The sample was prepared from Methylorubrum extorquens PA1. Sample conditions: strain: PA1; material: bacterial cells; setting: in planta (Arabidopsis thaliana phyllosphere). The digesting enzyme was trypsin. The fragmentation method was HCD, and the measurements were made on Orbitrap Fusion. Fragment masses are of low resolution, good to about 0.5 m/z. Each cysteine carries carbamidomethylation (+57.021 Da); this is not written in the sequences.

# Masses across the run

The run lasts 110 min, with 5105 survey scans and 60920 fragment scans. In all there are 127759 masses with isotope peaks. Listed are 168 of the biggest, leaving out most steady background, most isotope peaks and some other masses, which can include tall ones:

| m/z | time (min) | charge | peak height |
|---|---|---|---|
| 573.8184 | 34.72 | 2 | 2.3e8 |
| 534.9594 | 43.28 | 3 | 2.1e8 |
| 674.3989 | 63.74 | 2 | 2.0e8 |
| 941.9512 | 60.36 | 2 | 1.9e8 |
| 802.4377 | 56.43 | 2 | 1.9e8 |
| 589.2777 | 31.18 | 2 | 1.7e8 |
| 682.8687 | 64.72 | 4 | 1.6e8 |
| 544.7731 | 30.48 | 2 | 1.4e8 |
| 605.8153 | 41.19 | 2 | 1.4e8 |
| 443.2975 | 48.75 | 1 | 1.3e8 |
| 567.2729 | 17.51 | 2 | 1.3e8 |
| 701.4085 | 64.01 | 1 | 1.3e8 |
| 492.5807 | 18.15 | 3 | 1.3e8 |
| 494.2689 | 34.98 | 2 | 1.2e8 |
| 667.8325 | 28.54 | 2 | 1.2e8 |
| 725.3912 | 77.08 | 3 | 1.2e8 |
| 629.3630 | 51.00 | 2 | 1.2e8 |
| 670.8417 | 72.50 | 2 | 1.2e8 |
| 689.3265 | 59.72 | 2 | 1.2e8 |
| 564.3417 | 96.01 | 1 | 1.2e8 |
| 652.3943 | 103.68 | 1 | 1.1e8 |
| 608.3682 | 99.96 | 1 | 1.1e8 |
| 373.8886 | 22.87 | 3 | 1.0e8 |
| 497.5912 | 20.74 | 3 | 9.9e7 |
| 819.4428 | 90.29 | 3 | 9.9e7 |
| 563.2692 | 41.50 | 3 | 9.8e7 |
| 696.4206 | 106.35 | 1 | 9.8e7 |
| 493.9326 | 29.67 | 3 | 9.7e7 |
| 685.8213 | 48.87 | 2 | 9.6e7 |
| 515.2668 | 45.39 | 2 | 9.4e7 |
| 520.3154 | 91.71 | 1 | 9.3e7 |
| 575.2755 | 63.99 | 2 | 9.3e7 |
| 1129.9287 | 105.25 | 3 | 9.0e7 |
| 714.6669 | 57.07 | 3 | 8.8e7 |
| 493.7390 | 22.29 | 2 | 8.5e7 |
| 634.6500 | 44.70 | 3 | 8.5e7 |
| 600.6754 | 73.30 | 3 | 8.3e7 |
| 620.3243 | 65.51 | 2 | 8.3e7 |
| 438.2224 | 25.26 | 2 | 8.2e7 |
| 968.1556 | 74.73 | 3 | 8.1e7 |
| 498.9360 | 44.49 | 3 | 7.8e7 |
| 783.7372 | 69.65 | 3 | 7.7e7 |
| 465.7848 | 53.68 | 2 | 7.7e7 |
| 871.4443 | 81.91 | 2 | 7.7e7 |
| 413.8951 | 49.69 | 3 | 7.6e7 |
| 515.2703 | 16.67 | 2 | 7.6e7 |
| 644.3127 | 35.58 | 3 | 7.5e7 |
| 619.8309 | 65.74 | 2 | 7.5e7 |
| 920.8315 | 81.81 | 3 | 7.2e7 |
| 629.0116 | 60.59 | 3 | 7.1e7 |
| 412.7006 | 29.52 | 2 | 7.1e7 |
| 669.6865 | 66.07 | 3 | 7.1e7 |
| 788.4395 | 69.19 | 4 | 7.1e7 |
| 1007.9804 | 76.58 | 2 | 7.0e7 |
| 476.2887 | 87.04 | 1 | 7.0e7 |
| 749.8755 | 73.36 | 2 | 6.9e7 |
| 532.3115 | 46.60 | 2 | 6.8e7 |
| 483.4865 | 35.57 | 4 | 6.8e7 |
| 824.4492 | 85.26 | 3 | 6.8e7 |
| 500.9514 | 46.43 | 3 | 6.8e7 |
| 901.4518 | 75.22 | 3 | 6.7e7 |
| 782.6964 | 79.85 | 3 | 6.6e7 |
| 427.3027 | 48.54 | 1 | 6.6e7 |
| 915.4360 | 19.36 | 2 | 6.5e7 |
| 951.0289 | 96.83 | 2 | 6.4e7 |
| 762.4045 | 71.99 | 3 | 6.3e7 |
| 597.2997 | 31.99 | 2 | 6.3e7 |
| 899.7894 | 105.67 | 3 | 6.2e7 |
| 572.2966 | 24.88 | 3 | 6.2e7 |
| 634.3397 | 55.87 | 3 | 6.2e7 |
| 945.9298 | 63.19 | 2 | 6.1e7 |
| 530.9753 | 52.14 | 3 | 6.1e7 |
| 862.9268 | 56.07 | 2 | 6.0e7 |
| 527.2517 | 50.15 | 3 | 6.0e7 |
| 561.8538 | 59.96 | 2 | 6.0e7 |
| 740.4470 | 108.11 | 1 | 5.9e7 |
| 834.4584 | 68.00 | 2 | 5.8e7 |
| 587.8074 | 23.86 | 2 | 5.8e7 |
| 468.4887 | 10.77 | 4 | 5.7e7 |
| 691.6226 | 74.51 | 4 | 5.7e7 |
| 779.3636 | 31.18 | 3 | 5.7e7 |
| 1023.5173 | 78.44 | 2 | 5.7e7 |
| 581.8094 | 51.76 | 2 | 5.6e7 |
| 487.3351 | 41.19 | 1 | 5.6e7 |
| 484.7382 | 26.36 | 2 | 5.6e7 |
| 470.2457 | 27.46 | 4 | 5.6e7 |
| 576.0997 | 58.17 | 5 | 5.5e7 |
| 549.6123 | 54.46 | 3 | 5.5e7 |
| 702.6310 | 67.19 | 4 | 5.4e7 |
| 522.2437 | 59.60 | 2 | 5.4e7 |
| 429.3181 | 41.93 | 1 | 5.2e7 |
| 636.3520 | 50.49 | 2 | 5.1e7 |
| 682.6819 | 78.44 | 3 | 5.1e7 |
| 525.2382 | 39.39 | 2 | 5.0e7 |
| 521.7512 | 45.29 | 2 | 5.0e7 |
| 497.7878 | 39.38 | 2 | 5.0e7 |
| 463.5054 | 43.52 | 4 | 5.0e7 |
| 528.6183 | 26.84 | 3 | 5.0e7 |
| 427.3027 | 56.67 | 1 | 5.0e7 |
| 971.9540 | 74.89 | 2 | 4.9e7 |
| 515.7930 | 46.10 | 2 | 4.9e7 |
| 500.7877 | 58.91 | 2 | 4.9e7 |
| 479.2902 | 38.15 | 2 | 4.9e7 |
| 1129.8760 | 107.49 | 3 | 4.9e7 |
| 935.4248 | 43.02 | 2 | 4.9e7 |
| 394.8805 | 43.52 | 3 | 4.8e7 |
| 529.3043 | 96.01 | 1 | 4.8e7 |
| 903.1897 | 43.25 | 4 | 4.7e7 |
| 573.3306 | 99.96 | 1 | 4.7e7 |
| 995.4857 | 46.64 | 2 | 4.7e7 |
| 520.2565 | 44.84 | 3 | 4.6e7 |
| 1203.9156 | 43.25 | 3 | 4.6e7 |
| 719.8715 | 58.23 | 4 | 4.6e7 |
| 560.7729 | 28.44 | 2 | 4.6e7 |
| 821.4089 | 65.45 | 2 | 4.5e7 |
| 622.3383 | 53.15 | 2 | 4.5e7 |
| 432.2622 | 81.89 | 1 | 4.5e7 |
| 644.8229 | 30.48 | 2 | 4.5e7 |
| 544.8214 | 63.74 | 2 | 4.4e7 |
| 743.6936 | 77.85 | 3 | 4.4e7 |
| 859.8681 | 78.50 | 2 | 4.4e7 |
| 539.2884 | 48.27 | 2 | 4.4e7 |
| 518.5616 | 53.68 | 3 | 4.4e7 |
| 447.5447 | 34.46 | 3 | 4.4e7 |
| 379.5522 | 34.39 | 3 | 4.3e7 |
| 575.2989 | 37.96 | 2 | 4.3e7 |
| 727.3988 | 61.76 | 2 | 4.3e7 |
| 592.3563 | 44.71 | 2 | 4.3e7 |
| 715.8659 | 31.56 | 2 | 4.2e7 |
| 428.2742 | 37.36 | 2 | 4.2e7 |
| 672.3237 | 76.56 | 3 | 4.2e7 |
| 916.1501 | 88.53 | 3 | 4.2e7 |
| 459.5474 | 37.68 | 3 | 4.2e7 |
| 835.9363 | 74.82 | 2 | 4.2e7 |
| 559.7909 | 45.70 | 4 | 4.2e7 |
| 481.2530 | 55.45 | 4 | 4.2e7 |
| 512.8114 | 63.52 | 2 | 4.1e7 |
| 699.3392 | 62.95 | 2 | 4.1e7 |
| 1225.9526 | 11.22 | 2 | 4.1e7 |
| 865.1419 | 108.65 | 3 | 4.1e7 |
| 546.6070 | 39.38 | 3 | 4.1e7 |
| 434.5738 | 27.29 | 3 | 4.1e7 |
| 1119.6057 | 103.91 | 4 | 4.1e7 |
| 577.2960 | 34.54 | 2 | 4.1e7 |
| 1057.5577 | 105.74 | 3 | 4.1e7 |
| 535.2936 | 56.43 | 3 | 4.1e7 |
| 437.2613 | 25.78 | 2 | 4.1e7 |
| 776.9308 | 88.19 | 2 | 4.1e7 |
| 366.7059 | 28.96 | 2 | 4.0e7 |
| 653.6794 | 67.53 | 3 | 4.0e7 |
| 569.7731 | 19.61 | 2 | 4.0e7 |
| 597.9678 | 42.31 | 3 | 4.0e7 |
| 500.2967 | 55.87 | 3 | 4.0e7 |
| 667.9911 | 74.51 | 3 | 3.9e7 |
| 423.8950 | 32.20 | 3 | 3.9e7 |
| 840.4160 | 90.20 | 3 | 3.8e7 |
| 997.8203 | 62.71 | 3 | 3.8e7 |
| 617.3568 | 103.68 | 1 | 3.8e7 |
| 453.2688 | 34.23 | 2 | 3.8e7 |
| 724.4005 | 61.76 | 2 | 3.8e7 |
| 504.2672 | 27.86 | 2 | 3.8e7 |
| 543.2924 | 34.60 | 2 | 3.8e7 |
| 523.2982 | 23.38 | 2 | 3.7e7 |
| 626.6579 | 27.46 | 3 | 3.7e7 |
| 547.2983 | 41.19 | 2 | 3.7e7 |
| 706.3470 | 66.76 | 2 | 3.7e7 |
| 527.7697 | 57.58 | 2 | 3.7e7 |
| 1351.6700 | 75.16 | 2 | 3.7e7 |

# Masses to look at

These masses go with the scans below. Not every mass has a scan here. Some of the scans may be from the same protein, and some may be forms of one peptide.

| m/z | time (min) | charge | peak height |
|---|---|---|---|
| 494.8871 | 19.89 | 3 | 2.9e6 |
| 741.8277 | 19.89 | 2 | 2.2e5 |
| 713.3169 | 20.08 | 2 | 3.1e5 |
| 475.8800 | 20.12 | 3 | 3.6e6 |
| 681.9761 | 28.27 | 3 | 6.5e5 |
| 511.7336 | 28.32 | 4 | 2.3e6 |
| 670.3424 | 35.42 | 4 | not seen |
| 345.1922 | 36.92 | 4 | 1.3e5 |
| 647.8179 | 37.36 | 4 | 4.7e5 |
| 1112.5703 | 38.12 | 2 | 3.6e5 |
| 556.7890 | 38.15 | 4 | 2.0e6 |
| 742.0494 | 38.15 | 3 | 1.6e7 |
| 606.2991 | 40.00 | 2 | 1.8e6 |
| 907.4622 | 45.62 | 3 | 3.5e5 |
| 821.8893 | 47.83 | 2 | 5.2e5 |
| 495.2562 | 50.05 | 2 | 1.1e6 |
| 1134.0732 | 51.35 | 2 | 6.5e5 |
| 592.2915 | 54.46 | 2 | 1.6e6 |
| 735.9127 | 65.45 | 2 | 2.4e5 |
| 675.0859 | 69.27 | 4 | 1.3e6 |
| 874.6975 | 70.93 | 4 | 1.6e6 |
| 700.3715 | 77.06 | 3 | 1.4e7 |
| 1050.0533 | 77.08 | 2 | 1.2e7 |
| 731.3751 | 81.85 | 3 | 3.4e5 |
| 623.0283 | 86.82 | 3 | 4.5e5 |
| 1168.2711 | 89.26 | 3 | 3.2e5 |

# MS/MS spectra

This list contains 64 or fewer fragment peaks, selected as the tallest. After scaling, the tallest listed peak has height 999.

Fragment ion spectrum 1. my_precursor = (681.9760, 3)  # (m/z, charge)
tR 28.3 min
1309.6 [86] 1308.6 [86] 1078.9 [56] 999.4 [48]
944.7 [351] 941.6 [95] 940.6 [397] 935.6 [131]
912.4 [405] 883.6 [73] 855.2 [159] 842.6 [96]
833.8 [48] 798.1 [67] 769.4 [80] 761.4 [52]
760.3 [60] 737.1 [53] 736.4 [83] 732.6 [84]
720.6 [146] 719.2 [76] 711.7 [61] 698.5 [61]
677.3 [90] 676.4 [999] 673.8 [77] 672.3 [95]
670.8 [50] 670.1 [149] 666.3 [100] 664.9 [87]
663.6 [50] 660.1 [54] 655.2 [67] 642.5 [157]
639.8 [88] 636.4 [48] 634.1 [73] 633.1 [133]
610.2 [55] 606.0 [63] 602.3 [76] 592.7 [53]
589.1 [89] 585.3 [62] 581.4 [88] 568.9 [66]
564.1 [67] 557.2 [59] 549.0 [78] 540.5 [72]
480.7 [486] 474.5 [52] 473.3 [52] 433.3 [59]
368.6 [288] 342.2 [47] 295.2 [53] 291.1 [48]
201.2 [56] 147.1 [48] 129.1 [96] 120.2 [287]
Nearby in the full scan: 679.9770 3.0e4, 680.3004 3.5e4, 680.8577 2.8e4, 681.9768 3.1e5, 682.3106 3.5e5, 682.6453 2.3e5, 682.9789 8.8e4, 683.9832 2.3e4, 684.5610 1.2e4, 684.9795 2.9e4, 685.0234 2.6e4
Explained peaks: 736.4 y7 | 368.6 y7(2+) | 642.5 y14(2+) | 720.6 y15(2+) | 480.7 y15(3+) | 1308.6 b16 | 732.6 b17(2+) | 935.6 b22(2+) | 633.1 y22(3+) or y14-18(2+) | 855.2 b20-17(2+) or y19-17(2+) | 676.4 parent-18(3+) | 120.2 imm. F | 1309.6 b16 13C
Possible identities:
* FGGGGGGDRFGGGGGDRFGGGSR [high, 90%]

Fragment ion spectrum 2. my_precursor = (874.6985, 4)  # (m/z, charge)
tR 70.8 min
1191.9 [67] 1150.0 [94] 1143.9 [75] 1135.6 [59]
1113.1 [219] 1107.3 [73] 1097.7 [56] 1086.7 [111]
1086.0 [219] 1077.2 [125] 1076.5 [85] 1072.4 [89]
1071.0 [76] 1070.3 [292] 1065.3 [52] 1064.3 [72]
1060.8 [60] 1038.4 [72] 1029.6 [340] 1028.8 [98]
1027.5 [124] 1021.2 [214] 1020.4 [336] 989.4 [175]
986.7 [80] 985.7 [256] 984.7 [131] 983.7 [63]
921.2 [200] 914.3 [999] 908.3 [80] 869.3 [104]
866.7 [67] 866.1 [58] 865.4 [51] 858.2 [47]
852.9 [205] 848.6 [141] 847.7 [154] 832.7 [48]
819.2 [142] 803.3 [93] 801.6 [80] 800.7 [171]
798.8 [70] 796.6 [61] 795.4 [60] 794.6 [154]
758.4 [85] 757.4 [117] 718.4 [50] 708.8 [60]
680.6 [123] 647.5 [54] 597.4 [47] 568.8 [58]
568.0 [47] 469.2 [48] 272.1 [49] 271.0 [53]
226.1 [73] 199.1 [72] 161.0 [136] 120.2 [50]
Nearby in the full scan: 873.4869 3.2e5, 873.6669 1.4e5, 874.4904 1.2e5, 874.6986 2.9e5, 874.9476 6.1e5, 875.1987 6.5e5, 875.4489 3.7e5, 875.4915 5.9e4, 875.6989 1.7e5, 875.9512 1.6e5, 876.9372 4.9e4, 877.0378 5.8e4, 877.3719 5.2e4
Explained peaks: nothing assigned
Possible identities: unassigned

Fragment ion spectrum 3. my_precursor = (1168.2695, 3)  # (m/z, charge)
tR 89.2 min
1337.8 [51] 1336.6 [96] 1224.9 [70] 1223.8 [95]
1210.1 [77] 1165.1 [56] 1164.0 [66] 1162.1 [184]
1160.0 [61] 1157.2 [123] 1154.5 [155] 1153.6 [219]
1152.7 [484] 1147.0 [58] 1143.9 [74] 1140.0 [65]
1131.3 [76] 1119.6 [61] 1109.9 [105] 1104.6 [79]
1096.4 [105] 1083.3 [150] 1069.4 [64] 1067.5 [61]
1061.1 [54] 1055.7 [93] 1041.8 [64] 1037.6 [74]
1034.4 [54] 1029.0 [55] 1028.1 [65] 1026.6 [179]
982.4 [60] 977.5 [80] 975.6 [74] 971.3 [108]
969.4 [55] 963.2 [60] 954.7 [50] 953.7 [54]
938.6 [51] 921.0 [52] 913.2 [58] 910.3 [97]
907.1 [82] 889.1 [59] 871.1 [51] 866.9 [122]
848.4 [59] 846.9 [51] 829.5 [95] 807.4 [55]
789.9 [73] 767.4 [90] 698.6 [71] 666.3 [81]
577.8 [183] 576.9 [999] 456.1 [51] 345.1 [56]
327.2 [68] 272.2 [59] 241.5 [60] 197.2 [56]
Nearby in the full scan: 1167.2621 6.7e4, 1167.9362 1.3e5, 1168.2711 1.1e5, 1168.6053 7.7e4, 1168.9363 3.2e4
Explained peaks: 698.6 y8 | 829.5 y9 | 1055.7 y11 | 1152.7 y12 | 576.9 y12(2+) | 1223.8 y13 | 907.1 y27(3+) | 1037.6 y11-18 | 1083.3 y21(2+) or b21(2+) | 1153.6 y12 13C | 1224.9 y13 13C
Possible identities:
* ESGVTPVIRGDAGPNECALQILAPPEMPAALAAGK with an M+2 precursor [high, 90%]

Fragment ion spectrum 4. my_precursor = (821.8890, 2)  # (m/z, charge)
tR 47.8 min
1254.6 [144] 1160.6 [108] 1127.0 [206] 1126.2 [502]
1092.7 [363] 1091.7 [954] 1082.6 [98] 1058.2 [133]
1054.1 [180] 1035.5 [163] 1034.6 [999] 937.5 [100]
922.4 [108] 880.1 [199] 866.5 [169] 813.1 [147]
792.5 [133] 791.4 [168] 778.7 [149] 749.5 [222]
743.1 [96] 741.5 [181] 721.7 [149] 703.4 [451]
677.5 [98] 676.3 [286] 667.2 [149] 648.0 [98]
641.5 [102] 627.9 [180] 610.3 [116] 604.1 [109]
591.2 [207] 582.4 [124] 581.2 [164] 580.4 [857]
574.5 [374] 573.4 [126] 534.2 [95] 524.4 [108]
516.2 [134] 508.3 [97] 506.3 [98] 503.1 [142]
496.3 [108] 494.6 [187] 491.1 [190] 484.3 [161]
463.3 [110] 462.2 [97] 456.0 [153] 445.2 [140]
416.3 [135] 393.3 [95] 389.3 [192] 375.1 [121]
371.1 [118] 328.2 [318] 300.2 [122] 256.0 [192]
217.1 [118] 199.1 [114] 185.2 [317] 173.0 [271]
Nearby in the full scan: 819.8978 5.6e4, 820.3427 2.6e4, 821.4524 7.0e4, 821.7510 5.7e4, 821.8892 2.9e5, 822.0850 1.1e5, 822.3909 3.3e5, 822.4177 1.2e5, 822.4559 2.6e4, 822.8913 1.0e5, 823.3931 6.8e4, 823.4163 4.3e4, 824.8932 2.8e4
Explained peaks: 416.3 y4 | 574.5 y6 | 703.4 y7 | 866.5 y8 | 937.5 y9 | 1034.6 y10 | 1091.7 y11 | 1254.6 y12 | 627.9 y12(2+) | 173.0 b2 | 389.3 b4 | 922.4 b9-18 | 524.4 a5 | 813.1 parent-18(2+) | 1035.5 y10 13C | 1092.7 y11 13C
Possible identities:
* ATTDYGPAYEASGAIR [very high, 99%]

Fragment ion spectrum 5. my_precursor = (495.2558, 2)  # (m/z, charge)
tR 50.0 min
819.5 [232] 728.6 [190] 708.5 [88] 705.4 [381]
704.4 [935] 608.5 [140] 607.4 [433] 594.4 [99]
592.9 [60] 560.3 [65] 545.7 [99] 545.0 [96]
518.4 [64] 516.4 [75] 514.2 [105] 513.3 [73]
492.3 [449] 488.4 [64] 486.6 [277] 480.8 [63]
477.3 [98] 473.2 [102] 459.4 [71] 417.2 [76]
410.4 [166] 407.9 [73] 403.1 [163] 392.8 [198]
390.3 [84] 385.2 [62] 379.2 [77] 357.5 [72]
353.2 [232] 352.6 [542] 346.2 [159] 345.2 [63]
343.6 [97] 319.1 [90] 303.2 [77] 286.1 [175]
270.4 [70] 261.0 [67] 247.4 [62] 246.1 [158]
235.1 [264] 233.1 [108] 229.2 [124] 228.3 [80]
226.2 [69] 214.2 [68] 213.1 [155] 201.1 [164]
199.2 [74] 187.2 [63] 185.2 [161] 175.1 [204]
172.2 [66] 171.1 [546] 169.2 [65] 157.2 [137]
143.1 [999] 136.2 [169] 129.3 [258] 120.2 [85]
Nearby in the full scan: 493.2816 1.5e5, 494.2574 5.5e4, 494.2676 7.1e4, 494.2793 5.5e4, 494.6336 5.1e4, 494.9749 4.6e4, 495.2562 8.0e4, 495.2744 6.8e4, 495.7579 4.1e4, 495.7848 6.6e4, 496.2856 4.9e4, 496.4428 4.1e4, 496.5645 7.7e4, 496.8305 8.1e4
Explained peaks: 175.1 y1 | 246.1 y2 | 345.2 y3 | 492.3 y4 | 607.4 y5 | 704.4 y6 | 352.6 y6(2+) | 819.5 y7 | 410.4 y7(2+) | 171.1 b2 | 286.1 b3 | 157.2 y1-18 | 228.3 y2-18 | 229.2 y2-17 | 143.1 a2 | 120.2 imm. F | 608.5 y5 13C | 705.4 y6 13C
Possible identities:
* GLDPDFVAR [very high, 99%]

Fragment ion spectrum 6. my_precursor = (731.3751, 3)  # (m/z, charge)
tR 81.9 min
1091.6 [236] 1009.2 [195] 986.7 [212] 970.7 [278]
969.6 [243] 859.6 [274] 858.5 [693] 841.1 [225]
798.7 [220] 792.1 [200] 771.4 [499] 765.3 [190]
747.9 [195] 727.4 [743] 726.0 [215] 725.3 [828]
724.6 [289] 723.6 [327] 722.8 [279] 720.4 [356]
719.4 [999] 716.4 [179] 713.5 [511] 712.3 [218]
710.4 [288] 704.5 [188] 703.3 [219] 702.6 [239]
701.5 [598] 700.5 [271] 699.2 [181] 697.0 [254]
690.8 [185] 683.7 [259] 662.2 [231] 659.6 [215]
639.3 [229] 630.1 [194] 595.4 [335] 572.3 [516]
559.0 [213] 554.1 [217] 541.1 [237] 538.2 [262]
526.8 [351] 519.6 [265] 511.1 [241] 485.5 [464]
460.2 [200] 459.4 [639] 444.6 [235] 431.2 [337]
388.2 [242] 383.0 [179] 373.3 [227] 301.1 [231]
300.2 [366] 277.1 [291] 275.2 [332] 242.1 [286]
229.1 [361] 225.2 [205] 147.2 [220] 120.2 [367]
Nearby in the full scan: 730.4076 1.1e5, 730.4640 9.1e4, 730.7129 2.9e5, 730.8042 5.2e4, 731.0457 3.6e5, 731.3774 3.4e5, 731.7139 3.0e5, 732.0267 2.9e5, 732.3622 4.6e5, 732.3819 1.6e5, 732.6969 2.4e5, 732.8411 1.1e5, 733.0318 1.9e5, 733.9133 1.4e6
Explained peaks: nothing assigned
Possible identities: none found

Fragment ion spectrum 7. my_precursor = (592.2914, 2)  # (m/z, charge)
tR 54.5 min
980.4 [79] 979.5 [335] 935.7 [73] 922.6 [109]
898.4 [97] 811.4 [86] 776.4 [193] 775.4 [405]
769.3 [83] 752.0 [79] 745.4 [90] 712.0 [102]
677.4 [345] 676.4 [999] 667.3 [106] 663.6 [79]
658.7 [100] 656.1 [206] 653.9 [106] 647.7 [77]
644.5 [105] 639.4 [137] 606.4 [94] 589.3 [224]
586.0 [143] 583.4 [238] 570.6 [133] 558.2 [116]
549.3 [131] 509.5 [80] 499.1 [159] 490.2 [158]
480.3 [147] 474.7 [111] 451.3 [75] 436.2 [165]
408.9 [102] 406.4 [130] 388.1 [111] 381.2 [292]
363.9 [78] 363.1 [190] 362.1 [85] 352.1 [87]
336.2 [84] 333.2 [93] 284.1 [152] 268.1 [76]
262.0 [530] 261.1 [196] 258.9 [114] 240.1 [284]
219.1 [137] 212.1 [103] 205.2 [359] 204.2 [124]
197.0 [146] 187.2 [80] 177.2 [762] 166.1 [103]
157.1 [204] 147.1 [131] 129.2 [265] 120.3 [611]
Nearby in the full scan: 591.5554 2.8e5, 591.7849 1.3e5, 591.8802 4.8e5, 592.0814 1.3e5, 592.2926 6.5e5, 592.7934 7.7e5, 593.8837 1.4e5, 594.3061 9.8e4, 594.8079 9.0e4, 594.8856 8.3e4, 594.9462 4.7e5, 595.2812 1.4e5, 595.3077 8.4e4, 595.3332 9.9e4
Explained peaks: 147.1 y1 | 204.2 y2 | 261.1 y3 | 589.3 y6 | 676.4 y7 | 775.4 y8 | 922.6 y9 | 979.5 y10 | 205.2 b2 | 262.0 b3 | 177.2 a2 | 381.2 a4 | 480.3 a5 | 490.2 y5 or b5-18 | 583.4 parent-18(2+) | 120.3 imm. F | 677.4 y7 13C | 776.4 y8 13C
Possible identities:
* GFGFVSVNDGGK [very high, 99%]

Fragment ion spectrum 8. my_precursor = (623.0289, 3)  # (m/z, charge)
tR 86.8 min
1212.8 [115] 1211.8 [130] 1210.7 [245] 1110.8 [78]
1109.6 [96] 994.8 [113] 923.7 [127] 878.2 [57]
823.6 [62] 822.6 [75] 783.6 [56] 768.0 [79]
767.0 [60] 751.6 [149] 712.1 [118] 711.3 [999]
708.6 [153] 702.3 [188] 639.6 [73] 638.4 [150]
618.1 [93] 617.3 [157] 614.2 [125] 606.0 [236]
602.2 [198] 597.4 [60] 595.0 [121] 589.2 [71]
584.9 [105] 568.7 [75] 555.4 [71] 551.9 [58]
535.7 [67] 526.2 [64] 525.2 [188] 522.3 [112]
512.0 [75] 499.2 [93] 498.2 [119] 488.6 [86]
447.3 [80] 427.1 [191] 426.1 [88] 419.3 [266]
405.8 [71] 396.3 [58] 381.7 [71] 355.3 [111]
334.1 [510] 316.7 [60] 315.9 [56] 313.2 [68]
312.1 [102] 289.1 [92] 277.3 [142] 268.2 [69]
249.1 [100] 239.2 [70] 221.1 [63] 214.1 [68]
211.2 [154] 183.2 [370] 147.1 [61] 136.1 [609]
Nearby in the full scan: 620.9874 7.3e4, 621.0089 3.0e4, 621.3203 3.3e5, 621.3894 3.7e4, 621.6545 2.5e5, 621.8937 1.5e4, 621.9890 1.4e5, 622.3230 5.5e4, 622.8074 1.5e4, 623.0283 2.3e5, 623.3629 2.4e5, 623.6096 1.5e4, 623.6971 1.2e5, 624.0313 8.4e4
Explained peaks: 147.1 y1 | 355.3 y3 | 426.1 y4 | 525.2 y5 | 638.4 y6 | 751.6 y7 | 822.6 y8 | 923.7 y9 | 994.8 y10 | 498.2 y10(2+) | 1109.6 y11 | 555.4 y11(2+) | 1210.7 y12 | 606.0 y12(2+) | 711.3 y14(2+) | 334.1 b3 | 447.3 b4 | 419.3 a4 | 617.3 parent-18(3+) | 136.1 imm. Y | 526.2 y5 13C | 639.6 y6 13C | 1110.8 y11 13C | 1211.8 y12 13C
Possible identities:
* IGYLPITDATALLVAHAK [very high, 99%]

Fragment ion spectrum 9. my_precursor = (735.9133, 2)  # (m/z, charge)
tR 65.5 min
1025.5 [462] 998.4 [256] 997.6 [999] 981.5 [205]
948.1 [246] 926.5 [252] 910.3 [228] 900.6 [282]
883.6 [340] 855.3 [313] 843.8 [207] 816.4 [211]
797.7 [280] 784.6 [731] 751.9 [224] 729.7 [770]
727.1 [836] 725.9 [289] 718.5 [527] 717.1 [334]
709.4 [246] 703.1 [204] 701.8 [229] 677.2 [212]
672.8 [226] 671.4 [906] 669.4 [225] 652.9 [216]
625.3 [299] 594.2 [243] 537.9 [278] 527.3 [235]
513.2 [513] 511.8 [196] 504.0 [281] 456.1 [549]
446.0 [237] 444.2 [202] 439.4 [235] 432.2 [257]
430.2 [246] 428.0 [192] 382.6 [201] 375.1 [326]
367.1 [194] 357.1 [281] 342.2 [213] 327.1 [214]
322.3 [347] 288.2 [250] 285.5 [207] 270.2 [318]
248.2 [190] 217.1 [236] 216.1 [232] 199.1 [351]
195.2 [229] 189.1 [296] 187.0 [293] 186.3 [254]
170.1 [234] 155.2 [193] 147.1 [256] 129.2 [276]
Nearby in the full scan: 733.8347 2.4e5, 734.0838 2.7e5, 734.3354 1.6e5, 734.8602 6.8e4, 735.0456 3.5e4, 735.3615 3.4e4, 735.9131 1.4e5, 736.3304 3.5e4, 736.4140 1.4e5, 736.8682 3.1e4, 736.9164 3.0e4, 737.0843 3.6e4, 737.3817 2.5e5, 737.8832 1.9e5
Explained peaks: 147.1 y1 | 248.2 y2 | 432.2 y4 | 671.4 y7 | 784.6 y8 | 883.6 y9 | 997.6 y10 | 217.1 b2 | 288.2 b3 | 375.1 b4 | 199.1 b2-18 | 270.2 b3-18 | 189.1 a2 | 669.4 b7-18 or y14-18(2+) | 727.1 parent-18(2+)
Possible identities:
* DTASVNVLPAAAITK [very high, 99%]

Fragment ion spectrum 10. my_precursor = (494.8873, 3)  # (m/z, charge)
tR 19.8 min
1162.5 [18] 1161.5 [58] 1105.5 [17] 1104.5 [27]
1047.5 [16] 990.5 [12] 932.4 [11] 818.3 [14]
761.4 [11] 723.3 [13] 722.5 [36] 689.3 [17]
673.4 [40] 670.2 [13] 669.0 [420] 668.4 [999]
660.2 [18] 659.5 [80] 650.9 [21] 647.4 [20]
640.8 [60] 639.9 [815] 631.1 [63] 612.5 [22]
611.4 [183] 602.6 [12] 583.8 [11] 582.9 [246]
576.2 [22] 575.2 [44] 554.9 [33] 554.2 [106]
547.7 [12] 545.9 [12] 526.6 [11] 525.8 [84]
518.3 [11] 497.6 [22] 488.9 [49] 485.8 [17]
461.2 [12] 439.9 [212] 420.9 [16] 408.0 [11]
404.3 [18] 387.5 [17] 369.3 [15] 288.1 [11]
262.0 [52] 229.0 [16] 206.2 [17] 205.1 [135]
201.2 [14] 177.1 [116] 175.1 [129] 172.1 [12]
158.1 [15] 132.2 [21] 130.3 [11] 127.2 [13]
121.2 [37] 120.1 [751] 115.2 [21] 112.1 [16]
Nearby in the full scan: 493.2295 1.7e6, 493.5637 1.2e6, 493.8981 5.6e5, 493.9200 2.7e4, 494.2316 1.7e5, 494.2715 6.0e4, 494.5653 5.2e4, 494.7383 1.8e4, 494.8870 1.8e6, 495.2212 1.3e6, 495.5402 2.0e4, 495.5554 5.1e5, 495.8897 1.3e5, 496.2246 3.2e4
Explained peaks: 175.1 y1 | 575.2 y7 | 722.5 y8 | 439.9 y9(2+) | 497.6 y10(2+) | 525.8 y11(2+) | 554.2 y12(2+) | 582.9 y13(2+) | 611.4 y14(2+) | 639.9 y15(2+) | 668.4 y16(2+) | 205.1 b2 | 262.0 b3 | 659.5 y16-18(2+) | 177.1 a2 | 120.1 imm. F | 576.2 y7 13C | 723.3 y8 13C
Possible identities:
* FGGGGGGDRFGGGGGDR [very high, 98%]

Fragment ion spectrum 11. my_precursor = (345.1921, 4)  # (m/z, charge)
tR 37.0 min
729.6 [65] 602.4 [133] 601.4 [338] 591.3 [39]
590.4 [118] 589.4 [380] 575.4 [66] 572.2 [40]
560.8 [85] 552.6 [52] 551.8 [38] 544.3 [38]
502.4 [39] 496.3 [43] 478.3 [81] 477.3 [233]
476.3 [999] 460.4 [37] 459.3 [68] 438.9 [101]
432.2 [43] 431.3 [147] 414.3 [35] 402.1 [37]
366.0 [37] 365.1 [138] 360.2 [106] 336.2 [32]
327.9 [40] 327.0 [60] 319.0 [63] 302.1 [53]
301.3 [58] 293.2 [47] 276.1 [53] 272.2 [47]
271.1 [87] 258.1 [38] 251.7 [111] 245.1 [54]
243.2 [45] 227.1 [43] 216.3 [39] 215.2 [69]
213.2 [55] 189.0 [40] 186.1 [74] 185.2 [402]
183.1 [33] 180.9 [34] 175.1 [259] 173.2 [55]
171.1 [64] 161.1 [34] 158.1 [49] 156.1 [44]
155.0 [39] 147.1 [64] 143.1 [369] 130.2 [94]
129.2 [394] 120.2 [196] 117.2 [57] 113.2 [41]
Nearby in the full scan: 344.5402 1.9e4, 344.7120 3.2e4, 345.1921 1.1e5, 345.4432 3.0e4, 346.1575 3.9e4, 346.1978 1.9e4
Explained peaks: 175.1 y1 | 360.2 y3 | 431.3 y4 | 544.3 y5 | 601.4 y6 | 301.3 y6(2+) | 365.1 y7(2+) | 438.9 y8(2+) | 496.3 y9(2+) | 560.8 y10(2+) | 258.1 b3 | 251.7 b5(2+) | 158.1 y1-17 | 414.3 y4-17 | 120.2 imm. F | 432.2 y4 13C
Possible identities:
* SGIEDFKGLAGKR [very high, 99%]

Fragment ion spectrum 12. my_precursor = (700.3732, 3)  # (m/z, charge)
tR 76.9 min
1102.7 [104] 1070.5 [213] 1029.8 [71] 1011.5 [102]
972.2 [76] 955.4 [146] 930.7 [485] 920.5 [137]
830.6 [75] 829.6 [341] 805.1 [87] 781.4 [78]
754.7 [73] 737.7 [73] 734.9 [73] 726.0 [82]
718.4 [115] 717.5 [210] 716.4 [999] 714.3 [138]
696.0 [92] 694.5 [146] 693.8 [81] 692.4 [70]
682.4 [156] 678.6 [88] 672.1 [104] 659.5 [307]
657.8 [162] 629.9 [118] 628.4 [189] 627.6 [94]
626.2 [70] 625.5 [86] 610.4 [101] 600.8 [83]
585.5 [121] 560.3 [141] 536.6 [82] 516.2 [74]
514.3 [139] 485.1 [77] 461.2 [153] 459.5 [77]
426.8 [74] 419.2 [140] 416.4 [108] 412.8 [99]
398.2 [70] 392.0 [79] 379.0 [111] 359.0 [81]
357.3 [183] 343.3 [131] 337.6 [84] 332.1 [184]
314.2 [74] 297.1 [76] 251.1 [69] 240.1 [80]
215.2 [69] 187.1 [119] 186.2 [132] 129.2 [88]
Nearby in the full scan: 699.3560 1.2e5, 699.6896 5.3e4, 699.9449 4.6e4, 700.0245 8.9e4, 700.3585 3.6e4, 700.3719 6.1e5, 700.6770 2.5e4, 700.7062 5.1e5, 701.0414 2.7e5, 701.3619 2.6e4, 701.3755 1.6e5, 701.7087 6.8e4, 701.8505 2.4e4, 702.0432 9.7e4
Explained peaks: 332.1 y3 | 461.2 y4 | 560.3 y5 | 659.5 y6 | 716.4 y7 | 359.0 y7(2+) | 829.6 y8 | 930.7 y9 | 1029.8 y10 | 672.1 y13(2+) | 357.3 b4 | 628.4 b7 | 1070.5 b11 | 585.5 b12(2+) | 692.4 b14(2+) | 314.2 y3-18 | 610.4 b7-18 | 129.2 b2 or y1-18 | 694.5 parent-18(3+) | 717.5 y7 13C | 830.6 y8 13C
Possible identities:
* AGLDSLAEGQQVTLGVVEGQK [very high, 99%]

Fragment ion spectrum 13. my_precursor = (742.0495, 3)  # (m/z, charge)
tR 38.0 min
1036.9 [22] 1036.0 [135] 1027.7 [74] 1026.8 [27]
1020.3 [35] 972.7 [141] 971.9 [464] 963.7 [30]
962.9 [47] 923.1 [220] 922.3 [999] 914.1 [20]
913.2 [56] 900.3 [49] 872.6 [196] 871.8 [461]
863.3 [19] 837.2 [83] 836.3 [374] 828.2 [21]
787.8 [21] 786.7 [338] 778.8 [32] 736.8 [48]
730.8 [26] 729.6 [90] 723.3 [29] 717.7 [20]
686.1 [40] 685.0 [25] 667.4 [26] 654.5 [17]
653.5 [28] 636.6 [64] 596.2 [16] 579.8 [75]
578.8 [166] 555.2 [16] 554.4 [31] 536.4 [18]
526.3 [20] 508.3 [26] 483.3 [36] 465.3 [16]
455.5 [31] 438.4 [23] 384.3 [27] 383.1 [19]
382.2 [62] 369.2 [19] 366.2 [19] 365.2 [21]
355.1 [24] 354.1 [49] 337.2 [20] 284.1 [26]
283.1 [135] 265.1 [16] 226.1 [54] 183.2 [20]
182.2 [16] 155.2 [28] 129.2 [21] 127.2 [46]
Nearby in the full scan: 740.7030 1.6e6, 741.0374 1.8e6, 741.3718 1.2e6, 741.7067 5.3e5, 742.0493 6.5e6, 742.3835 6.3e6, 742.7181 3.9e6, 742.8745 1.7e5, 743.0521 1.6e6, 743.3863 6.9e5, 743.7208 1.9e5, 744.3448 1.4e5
Explained peaks: 667.4 y6 | 578.8 y11(2+) | 686.1 y13(2+) | 729.6 y14(2+) | 786.7 y15(2+) | 836.3 y16(2+) | 871.8 y17(2+) | 922.3 y18(2+) | 971.9 y19(2+) | 1036.0 y20(2+) | 155.2 b2 | 283.1 b3 | 382.2 b4 | 483.3 b5 | 554.4 b6 | 653.5 b7 | 508.3 y4-17 | 365.2 b4-17 | 127.2 a2 | 383.1 b4 13C
Possible identities:
* GPQVTAVNSVDTSTAEAAPPRR [very high, 99%]

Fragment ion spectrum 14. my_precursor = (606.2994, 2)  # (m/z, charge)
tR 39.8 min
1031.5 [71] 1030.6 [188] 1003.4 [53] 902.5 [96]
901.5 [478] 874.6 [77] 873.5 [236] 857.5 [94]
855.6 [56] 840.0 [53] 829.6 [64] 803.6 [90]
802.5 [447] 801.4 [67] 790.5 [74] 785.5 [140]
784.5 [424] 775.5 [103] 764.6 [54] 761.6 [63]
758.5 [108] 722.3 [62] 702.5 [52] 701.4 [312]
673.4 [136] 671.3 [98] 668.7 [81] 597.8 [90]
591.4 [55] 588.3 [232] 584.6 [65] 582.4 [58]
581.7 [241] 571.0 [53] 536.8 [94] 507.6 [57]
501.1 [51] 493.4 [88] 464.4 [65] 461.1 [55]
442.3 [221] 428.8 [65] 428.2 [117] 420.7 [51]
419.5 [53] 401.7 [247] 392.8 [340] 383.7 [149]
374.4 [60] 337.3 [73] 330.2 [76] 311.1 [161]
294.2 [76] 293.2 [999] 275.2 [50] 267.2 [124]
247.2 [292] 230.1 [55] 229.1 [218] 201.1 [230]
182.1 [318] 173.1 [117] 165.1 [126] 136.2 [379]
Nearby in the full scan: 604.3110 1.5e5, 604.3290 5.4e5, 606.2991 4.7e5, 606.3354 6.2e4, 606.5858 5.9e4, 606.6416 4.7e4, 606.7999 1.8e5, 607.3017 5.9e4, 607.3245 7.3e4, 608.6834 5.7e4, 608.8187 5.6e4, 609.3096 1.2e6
Explained peaks: 182.1 y1 | 311.1 y2 | 588.3 b6 | 701.4 b7 | 802.5 b8 | 401.7 b8(2+) | 901.5 b9 | 1030.6 b10 | 165.1 y1-17 | 293.2 y2-18 | 493.4 y4-18 | 784.5 b8-18 | 673.4 a7 | 873.5 a9 | 136.2 imm. Y | 702.5 b7 13C | 785.5 b8-18 13C | 803.6 b8 13C | 902.5 b9 13C | 1031.5 b10 13C
Possible identities:
* GREASSITVEY [very high, 99%]

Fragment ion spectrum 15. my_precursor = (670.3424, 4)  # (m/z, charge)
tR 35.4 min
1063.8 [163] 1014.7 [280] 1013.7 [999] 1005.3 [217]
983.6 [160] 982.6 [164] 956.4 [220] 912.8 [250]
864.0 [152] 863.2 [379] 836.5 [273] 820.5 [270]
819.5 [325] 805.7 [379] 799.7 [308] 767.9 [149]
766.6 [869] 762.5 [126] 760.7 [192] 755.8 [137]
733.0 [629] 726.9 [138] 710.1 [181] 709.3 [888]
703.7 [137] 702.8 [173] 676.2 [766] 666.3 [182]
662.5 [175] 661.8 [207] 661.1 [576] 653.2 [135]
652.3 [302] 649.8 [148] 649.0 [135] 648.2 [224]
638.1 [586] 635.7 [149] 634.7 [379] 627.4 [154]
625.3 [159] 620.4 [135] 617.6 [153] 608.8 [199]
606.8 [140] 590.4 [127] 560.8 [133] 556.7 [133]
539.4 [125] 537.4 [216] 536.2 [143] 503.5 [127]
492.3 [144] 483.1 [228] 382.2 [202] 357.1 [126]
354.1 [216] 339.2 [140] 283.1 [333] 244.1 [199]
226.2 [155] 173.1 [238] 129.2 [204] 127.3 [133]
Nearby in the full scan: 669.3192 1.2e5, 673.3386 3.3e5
Explained peaks: 560.8 y10(2+) | 661.1 y12(2+) | 805.7 y15(2+) | 863.2 y16(2+) | 912.8 y17(2+) | 608.8 y17(3+) | 956.4 y18(2+) | 638.1 y18(3+) | 1013.7 y19(2+) | 676.2 y19(3+) | 709.3 y20(3+) | 733.0 y21(3+) | 766.6 y22(3+) | 799.7 y23(3+) | 283.1 b3 | 382.2 b4 | 483.1 b5 | 536.2 b6-18 | 620.4 b13-18(2+) | 537.4 b6-17 or y15(3+) | 625.3 y11(2+) or a7
Possible identities:
* GPQVTAVN(+0.98)SVDTSTAEAAPPRREAPR [very low, 25%]
* none of these [moderate, 75%]

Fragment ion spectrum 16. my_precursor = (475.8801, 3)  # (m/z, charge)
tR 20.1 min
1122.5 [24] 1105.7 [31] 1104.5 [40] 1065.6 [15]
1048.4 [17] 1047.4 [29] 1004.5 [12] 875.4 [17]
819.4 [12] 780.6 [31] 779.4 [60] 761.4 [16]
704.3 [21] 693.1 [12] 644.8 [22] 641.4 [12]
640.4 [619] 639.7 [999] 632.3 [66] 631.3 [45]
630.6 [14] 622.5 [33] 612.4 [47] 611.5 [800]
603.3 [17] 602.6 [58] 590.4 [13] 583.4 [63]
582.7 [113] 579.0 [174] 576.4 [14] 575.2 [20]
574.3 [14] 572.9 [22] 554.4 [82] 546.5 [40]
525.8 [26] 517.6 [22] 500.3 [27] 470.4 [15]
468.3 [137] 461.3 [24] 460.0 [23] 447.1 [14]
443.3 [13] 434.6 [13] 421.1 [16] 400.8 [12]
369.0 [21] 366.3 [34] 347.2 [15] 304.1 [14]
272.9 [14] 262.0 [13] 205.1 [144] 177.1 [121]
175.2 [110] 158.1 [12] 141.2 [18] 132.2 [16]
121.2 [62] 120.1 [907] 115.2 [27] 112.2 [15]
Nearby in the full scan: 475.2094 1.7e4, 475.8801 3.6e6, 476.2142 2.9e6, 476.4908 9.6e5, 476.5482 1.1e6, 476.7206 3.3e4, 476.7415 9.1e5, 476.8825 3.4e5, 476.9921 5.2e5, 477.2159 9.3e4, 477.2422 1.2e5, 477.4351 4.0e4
Explained peaks: 175.2 y1 | 461.3 y5 | 575.2 y7 | 632.3 y8 | 779.4 y9 | 468.3 y10(2+) | 525.8 y11(2+) | 554.4 y12(2+) | 582.7 y13(2+) | 611.5 y14(2+) | 639.7 y15(2+) | 205.1 b2 | 500.3 y6-18 | 177.1 a2 | 120.1 imm. F
Possible identities:
* FGGGGDRFGGGGGGDR [very high, 99%]

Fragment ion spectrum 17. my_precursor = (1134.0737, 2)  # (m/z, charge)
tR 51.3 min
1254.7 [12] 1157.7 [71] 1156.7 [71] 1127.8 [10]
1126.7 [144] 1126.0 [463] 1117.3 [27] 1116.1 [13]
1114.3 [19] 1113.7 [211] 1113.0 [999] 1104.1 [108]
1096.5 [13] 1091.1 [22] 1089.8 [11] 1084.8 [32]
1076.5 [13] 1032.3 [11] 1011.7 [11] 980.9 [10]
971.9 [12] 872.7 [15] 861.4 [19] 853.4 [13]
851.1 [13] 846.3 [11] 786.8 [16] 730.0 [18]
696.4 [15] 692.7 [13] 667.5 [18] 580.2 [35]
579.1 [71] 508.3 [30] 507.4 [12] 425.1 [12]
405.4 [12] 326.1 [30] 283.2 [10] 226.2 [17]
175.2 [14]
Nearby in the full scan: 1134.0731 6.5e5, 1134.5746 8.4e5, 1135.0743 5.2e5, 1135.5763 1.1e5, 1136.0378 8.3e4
Explained peaks: 175.2 y1 | 667.5 y6 | 1156.7 y11 | 579.1 y11(2+) | 326.1 b3 | 1126.0 parent-17(2+)
Possible identities:
* (+43.01)-GPQVTAVNSVDTSTAEAAPPRR [very low, 35%]
* none of these [moderate, 65%]

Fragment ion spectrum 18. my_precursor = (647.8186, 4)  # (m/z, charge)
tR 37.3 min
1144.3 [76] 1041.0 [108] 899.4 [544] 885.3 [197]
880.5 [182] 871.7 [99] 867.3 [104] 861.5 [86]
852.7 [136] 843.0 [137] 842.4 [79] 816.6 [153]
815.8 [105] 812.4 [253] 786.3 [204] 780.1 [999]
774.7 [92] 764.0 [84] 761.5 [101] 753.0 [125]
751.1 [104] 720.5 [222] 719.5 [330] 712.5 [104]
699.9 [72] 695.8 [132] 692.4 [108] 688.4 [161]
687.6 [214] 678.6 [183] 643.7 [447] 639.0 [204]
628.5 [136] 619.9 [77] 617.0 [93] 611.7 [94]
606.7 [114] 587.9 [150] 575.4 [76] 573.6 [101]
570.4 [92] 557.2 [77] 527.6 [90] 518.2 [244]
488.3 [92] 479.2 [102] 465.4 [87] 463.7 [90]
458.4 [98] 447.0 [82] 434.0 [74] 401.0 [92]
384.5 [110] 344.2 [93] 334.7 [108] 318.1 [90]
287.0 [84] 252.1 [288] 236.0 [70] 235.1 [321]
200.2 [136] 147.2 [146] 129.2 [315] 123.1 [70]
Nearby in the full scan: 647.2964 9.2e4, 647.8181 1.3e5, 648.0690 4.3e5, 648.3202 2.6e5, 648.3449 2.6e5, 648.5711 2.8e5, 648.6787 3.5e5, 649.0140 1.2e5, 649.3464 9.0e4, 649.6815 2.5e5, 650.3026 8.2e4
Explained peaks: 147.2 y1 | 344.2 y6(2+) | 518.2 y14(3+) | 812.4 y15(2+) | 861.5 y16(2+) | 1041.0 y19(2+) | 780.1 y21(3+) | 252.1 b2 | 867.3 b7 | 587.9 b10(2+) | 695.8 b12(2+) | 816.6 b14(2+) | 129.2 y1-18 | 235.1 b2-17 | 843.0 b15-18(2+)
Possible identities:
* NHPCCVVVAHESQIAAKPEWAGK [very high, 99%]

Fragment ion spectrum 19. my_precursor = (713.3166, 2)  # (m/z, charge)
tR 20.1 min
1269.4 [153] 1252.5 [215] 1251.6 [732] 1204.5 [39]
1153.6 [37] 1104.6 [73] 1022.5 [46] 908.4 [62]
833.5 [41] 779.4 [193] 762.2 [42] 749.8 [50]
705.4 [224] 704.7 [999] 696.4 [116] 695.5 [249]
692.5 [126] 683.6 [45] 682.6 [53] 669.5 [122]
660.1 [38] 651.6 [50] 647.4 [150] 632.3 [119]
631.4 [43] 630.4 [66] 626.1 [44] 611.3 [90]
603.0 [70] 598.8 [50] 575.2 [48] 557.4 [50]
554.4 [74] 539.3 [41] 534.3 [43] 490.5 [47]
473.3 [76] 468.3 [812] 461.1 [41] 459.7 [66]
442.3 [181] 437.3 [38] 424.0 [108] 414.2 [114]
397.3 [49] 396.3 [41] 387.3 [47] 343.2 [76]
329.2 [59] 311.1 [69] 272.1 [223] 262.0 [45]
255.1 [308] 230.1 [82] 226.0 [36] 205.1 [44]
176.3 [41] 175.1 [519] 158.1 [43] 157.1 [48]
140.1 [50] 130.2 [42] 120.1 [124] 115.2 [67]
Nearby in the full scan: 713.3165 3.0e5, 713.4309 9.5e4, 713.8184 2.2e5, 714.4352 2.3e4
The same neutral mass as scan 16, in a different charge state and at about the same time. Shared peaks include scan 16's b2, y1, y7, y8, y9, y10(2+), y12(2+) and y14(2+).
Explained peaks: 175.1 y1 | 575.2 y7 | 632.3 y8 | 779.4 y9 | 468.3 y10(2+) | 554.4 y12(2+) | 611.3 y14(2+) | 205.1 b2 | 262.0 b3 | 647.4 b7 | 908.4 b10 | 1022.5 b12 | 1251.6 b15 | 157.1 y1-18 | 272.1 y2-18 | 329.2 y3-18 | 1204.5 y14-17 | 473.3 b6-18 | 630.4 b7-17 | 833.5 b9-18 | 704.7 parent-18(2+) | 1252.5 b15 13C
Possible identities:
* FGGGGDRFGGGGGGDR [very high, 99%]

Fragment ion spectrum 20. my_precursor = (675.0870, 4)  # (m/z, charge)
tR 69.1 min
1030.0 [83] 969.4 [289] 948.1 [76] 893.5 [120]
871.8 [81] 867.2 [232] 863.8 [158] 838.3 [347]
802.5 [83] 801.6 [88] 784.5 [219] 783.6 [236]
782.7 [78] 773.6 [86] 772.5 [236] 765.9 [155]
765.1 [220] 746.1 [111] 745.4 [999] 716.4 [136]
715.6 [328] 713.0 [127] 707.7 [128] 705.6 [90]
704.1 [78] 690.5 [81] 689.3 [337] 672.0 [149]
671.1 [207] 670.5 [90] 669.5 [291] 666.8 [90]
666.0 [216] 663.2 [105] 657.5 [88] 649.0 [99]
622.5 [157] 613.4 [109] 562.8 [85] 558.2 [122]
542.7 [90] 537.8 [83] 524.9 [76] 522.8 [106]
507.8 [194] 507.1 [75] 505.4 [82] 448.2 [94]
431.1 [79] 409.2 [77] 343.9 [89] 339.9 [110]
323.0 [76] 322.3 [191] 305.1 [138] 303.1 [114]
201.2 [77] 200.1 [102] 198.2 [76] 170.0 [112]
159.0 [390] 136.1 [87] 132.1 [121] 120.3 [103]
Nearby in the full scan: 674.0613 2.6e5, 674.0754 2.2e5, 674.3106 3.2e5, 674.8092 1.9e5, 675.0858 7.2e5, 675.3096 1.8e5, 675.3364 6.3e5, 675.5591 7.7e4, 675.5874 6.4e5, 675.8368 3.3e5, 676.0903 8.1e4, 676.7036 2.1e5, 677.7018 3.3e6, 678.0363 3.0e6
Explained peaks: 558.2 y4 | 657.5 y5 | 772.5 y6 | 507.8 y9(2+) | 622.5 y11(2+) | 715.6 y13(2+) | 765.1 y14(2+) | 838.3 y15(2+) | 867.2 y16(2+) | 969.4 y18(2+) | 689.3 y19(3+) | 713.0 y20(3+) | 745.4 y21(3+) | 783.6 y22(3+) | 669.5 b12-18(2+) | 136.1 imm. Y | 159.0 imm. W | 773.6 y6 13C
Possible identities:
* WYDPAKGFGFVSVNDGGKDVFVHR [very high, 99%]

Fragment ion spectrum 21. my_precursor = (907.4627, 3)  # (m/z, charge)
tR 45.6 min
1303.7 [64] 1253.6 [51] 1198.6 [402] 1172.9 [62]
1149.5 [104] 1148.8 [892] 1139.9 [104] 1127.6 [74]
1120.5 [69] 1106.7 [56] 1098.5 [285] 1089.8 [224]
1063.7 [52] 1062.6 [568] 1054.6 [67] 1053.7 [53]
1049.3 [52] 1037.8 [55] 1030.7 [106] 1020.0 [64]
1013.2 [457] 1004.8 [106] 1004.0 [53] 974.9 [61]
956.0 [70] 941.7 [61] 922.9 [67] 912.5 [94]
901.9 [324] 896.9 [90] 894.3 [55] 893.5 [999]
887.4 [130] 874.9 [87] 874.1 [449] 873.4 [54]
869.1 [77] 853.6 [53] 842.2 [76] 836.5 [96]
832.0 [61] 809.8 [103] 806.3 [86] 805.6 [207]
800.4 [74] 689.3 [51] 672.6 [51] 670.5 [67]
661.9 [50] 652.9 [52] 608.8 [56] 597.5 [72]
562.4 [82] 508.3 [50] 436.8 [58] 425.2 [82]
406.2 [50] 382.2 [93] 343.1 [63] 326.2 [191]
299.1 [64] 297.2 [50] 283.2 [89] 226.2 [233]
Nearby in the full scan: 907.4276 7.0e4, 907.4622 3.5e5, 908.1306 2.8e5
Explained peaks: 343.1 y3 | 1120.5 y10 | 805.6 y15(2+) | 912.5 y17(2+) | 956.0 y18(2+) | 1013.2 y19(2+) | 1062.6 y20(2+) | 1098.5 y21(2+) | 1148.8 y22(2+) | 1198.6 y23(2+) | 874.1 y25(3+) | 425.2 b4 | 836.5 b17(2+) | 1303.7 y12-17 | 508.3 b5-18 | 326.2 b3 or y3-17 | 1139.9 y22-18(2+) or y22-17(2+) | 901.9 parent-18(3+)
Possible identities:
* (+43.01)-GPQVTAVNSVDTSTAEAAPPRREAPR [very low, 30%]
* none of these [moderate, 70%]

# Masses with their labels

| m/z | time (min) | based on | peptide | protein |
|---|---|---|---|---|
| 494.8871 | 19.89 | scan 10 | FGGGGGGDRFGGGGGDR | Putative transcriptional regulator, cold shock protein (A0A1P8QSU0) |
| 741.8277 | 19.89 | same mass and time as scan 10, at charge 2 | FGGGGGGDRFGGGGGDR | Putative transcriptional regulator, cold shock protein (A0A1P8QSU0) |
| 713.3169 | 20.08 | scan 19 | FGGGGDRFGGGGGGDR | Putative transcriptional regulator, cold shock protein (A0A1P8QSU0) |
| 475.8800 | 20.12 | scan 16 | FGGGGDRFGGGGGGDR | Putative transcriptional regulator, cold shock protein (A0A1P8QSU0) |
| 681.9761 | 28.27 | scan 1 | FGGGGGGDRFGGGGGDRFGGGSR | Putative transcriptional regulator, cold shock protein (A0A1P8QSU0) |
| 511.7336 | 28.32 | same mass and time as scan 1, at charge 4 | FGGGGGGDRFGGGGGDRFGGGSR | Putative transcriptional regulator, cold shock protein (A0A1P8QSU0) |
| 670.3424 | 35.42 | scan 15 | GPQVTAVN(+0.98)SVDTSTAEAAPPRREAPR (only a guess) | Putative transcriptional regulator, cold shock protein (A0A1P8QSU0), if the peptide is right |
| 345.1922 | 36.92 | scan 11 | SGIEDFKGLAGKR | ABC transporter substrate-binding protein (A0AAX3WB01) |
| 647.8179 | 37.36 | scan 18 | NHPCCVVVAHESQIAAKPEWAGK | ABC transporter substrate-binding protein (A0AAX3WB01) |
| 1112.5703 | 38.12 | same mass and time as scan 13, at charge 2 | GPQVTAVNSVDTSTAEAAPPRR | Putative transcriptional regulator, cold shock protein (A0A1P8QSU0) |
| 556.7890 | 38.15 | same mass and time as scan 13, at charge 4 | GPQVTAVNSVDTSTAEAAPPRR | Putative transcriptional regulator, cold shock protein (A0A1P8QSU0) |
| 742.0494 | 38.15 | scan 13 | GPQVTAVNSVDTSTAEAAPPRR | Putative transcriptional regulator, cold shock protein (A0A1P8QSU0) |
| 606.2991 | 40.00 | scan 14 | GREASSITVEY | Putative transcriptional regulator, cold shock protein (A0A1P8QSU0) |
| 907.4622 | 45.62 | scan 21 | (+43.01)-GPQVTAVNSVDTSTAEAAPPRREAPR (only a guess) | Putative transcriptional regulator, cold shock protein (A0A1P8QSU0), if the peptide is right |
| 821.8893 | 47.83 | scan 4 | ATTDYGPAYEASGAIR | ABC transporter substrate-binding protein (A0AAX3WB01) |
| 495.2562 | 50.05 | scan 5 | GLDPDFVAR | ABC transporter substrate-binding protein (A0AAX3WB01) |
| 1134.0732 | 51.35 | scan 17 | (+43.01)-GPQVTAVNSVDTSTAEAAPPRR (only a guess) | Putative transcriptional regulator, cold shock protein (A0A1P8QSU0), if the peptide is right |
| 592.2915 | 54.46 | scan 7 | GFGFVSVNDGGK | Putative transcriptional regulator, cold shock protein (A0A1P8QSU0) |
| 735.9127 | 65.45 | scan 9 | DTASVNVLPAAAITK | Dihydroorotase (A0A1S1P0F7) |
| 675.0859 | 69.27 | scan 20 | WYDPAKGFGFVSVNDGGKDVFVHR | Putative transcriptional regulator, cold shock protein (A0A1P8QSU0) |
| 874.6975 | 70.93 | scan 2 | unknown | - |
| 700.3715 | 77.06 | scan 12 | AGLDSLAEGQQVTLGVVEGQK | Putative transcriptional regulator, cold shock protein (A0A1P8QSU0) |
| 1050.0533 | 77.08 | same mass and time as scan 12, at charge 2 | AGLDSLAEGQQVTLGVVEGQK | Putative transcriptional regulator, cold shock protein (A0A1P8QSU0) |
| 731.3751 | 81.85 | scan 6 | unknown | - |
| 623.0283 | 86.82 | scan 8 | IGYLPITDATALLVAHAK | ABC transporter substrate-binding protein (A0AAX3WB01) |
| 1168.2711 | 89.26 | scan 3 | ESGVTPVIRGDAGPNECALQILAPPEMPAALAAGK with an M+2 precursor | ABC transporter substrate-binding protein (A0AAX3WB01) |

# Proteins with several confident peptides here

- Scans 1, 7, 10, 12, 13, 14, 16, 19 and 20: 8 peptides of Putative transcriptional regulator, cold shock protein (TK0001_2794, A0A1P8QSU0, Methylorubrum extorquens). These scans cover residues 134-155, 160-189, 219-242 and 248-279 of its 279 residues. Scans 15, 17 and 21 may belong here too.
- Scans 3, 4, 5, 8, 11 and 18: 6 peptides of ABC transporter substrate-binding protein (KEC54_19175, A0AAX3WB01, Methylorubrum extorquens). These scans cover residues 60-77, 148-160, 180-214, 246-268, 309-324 and 365-373 of its 408 residues.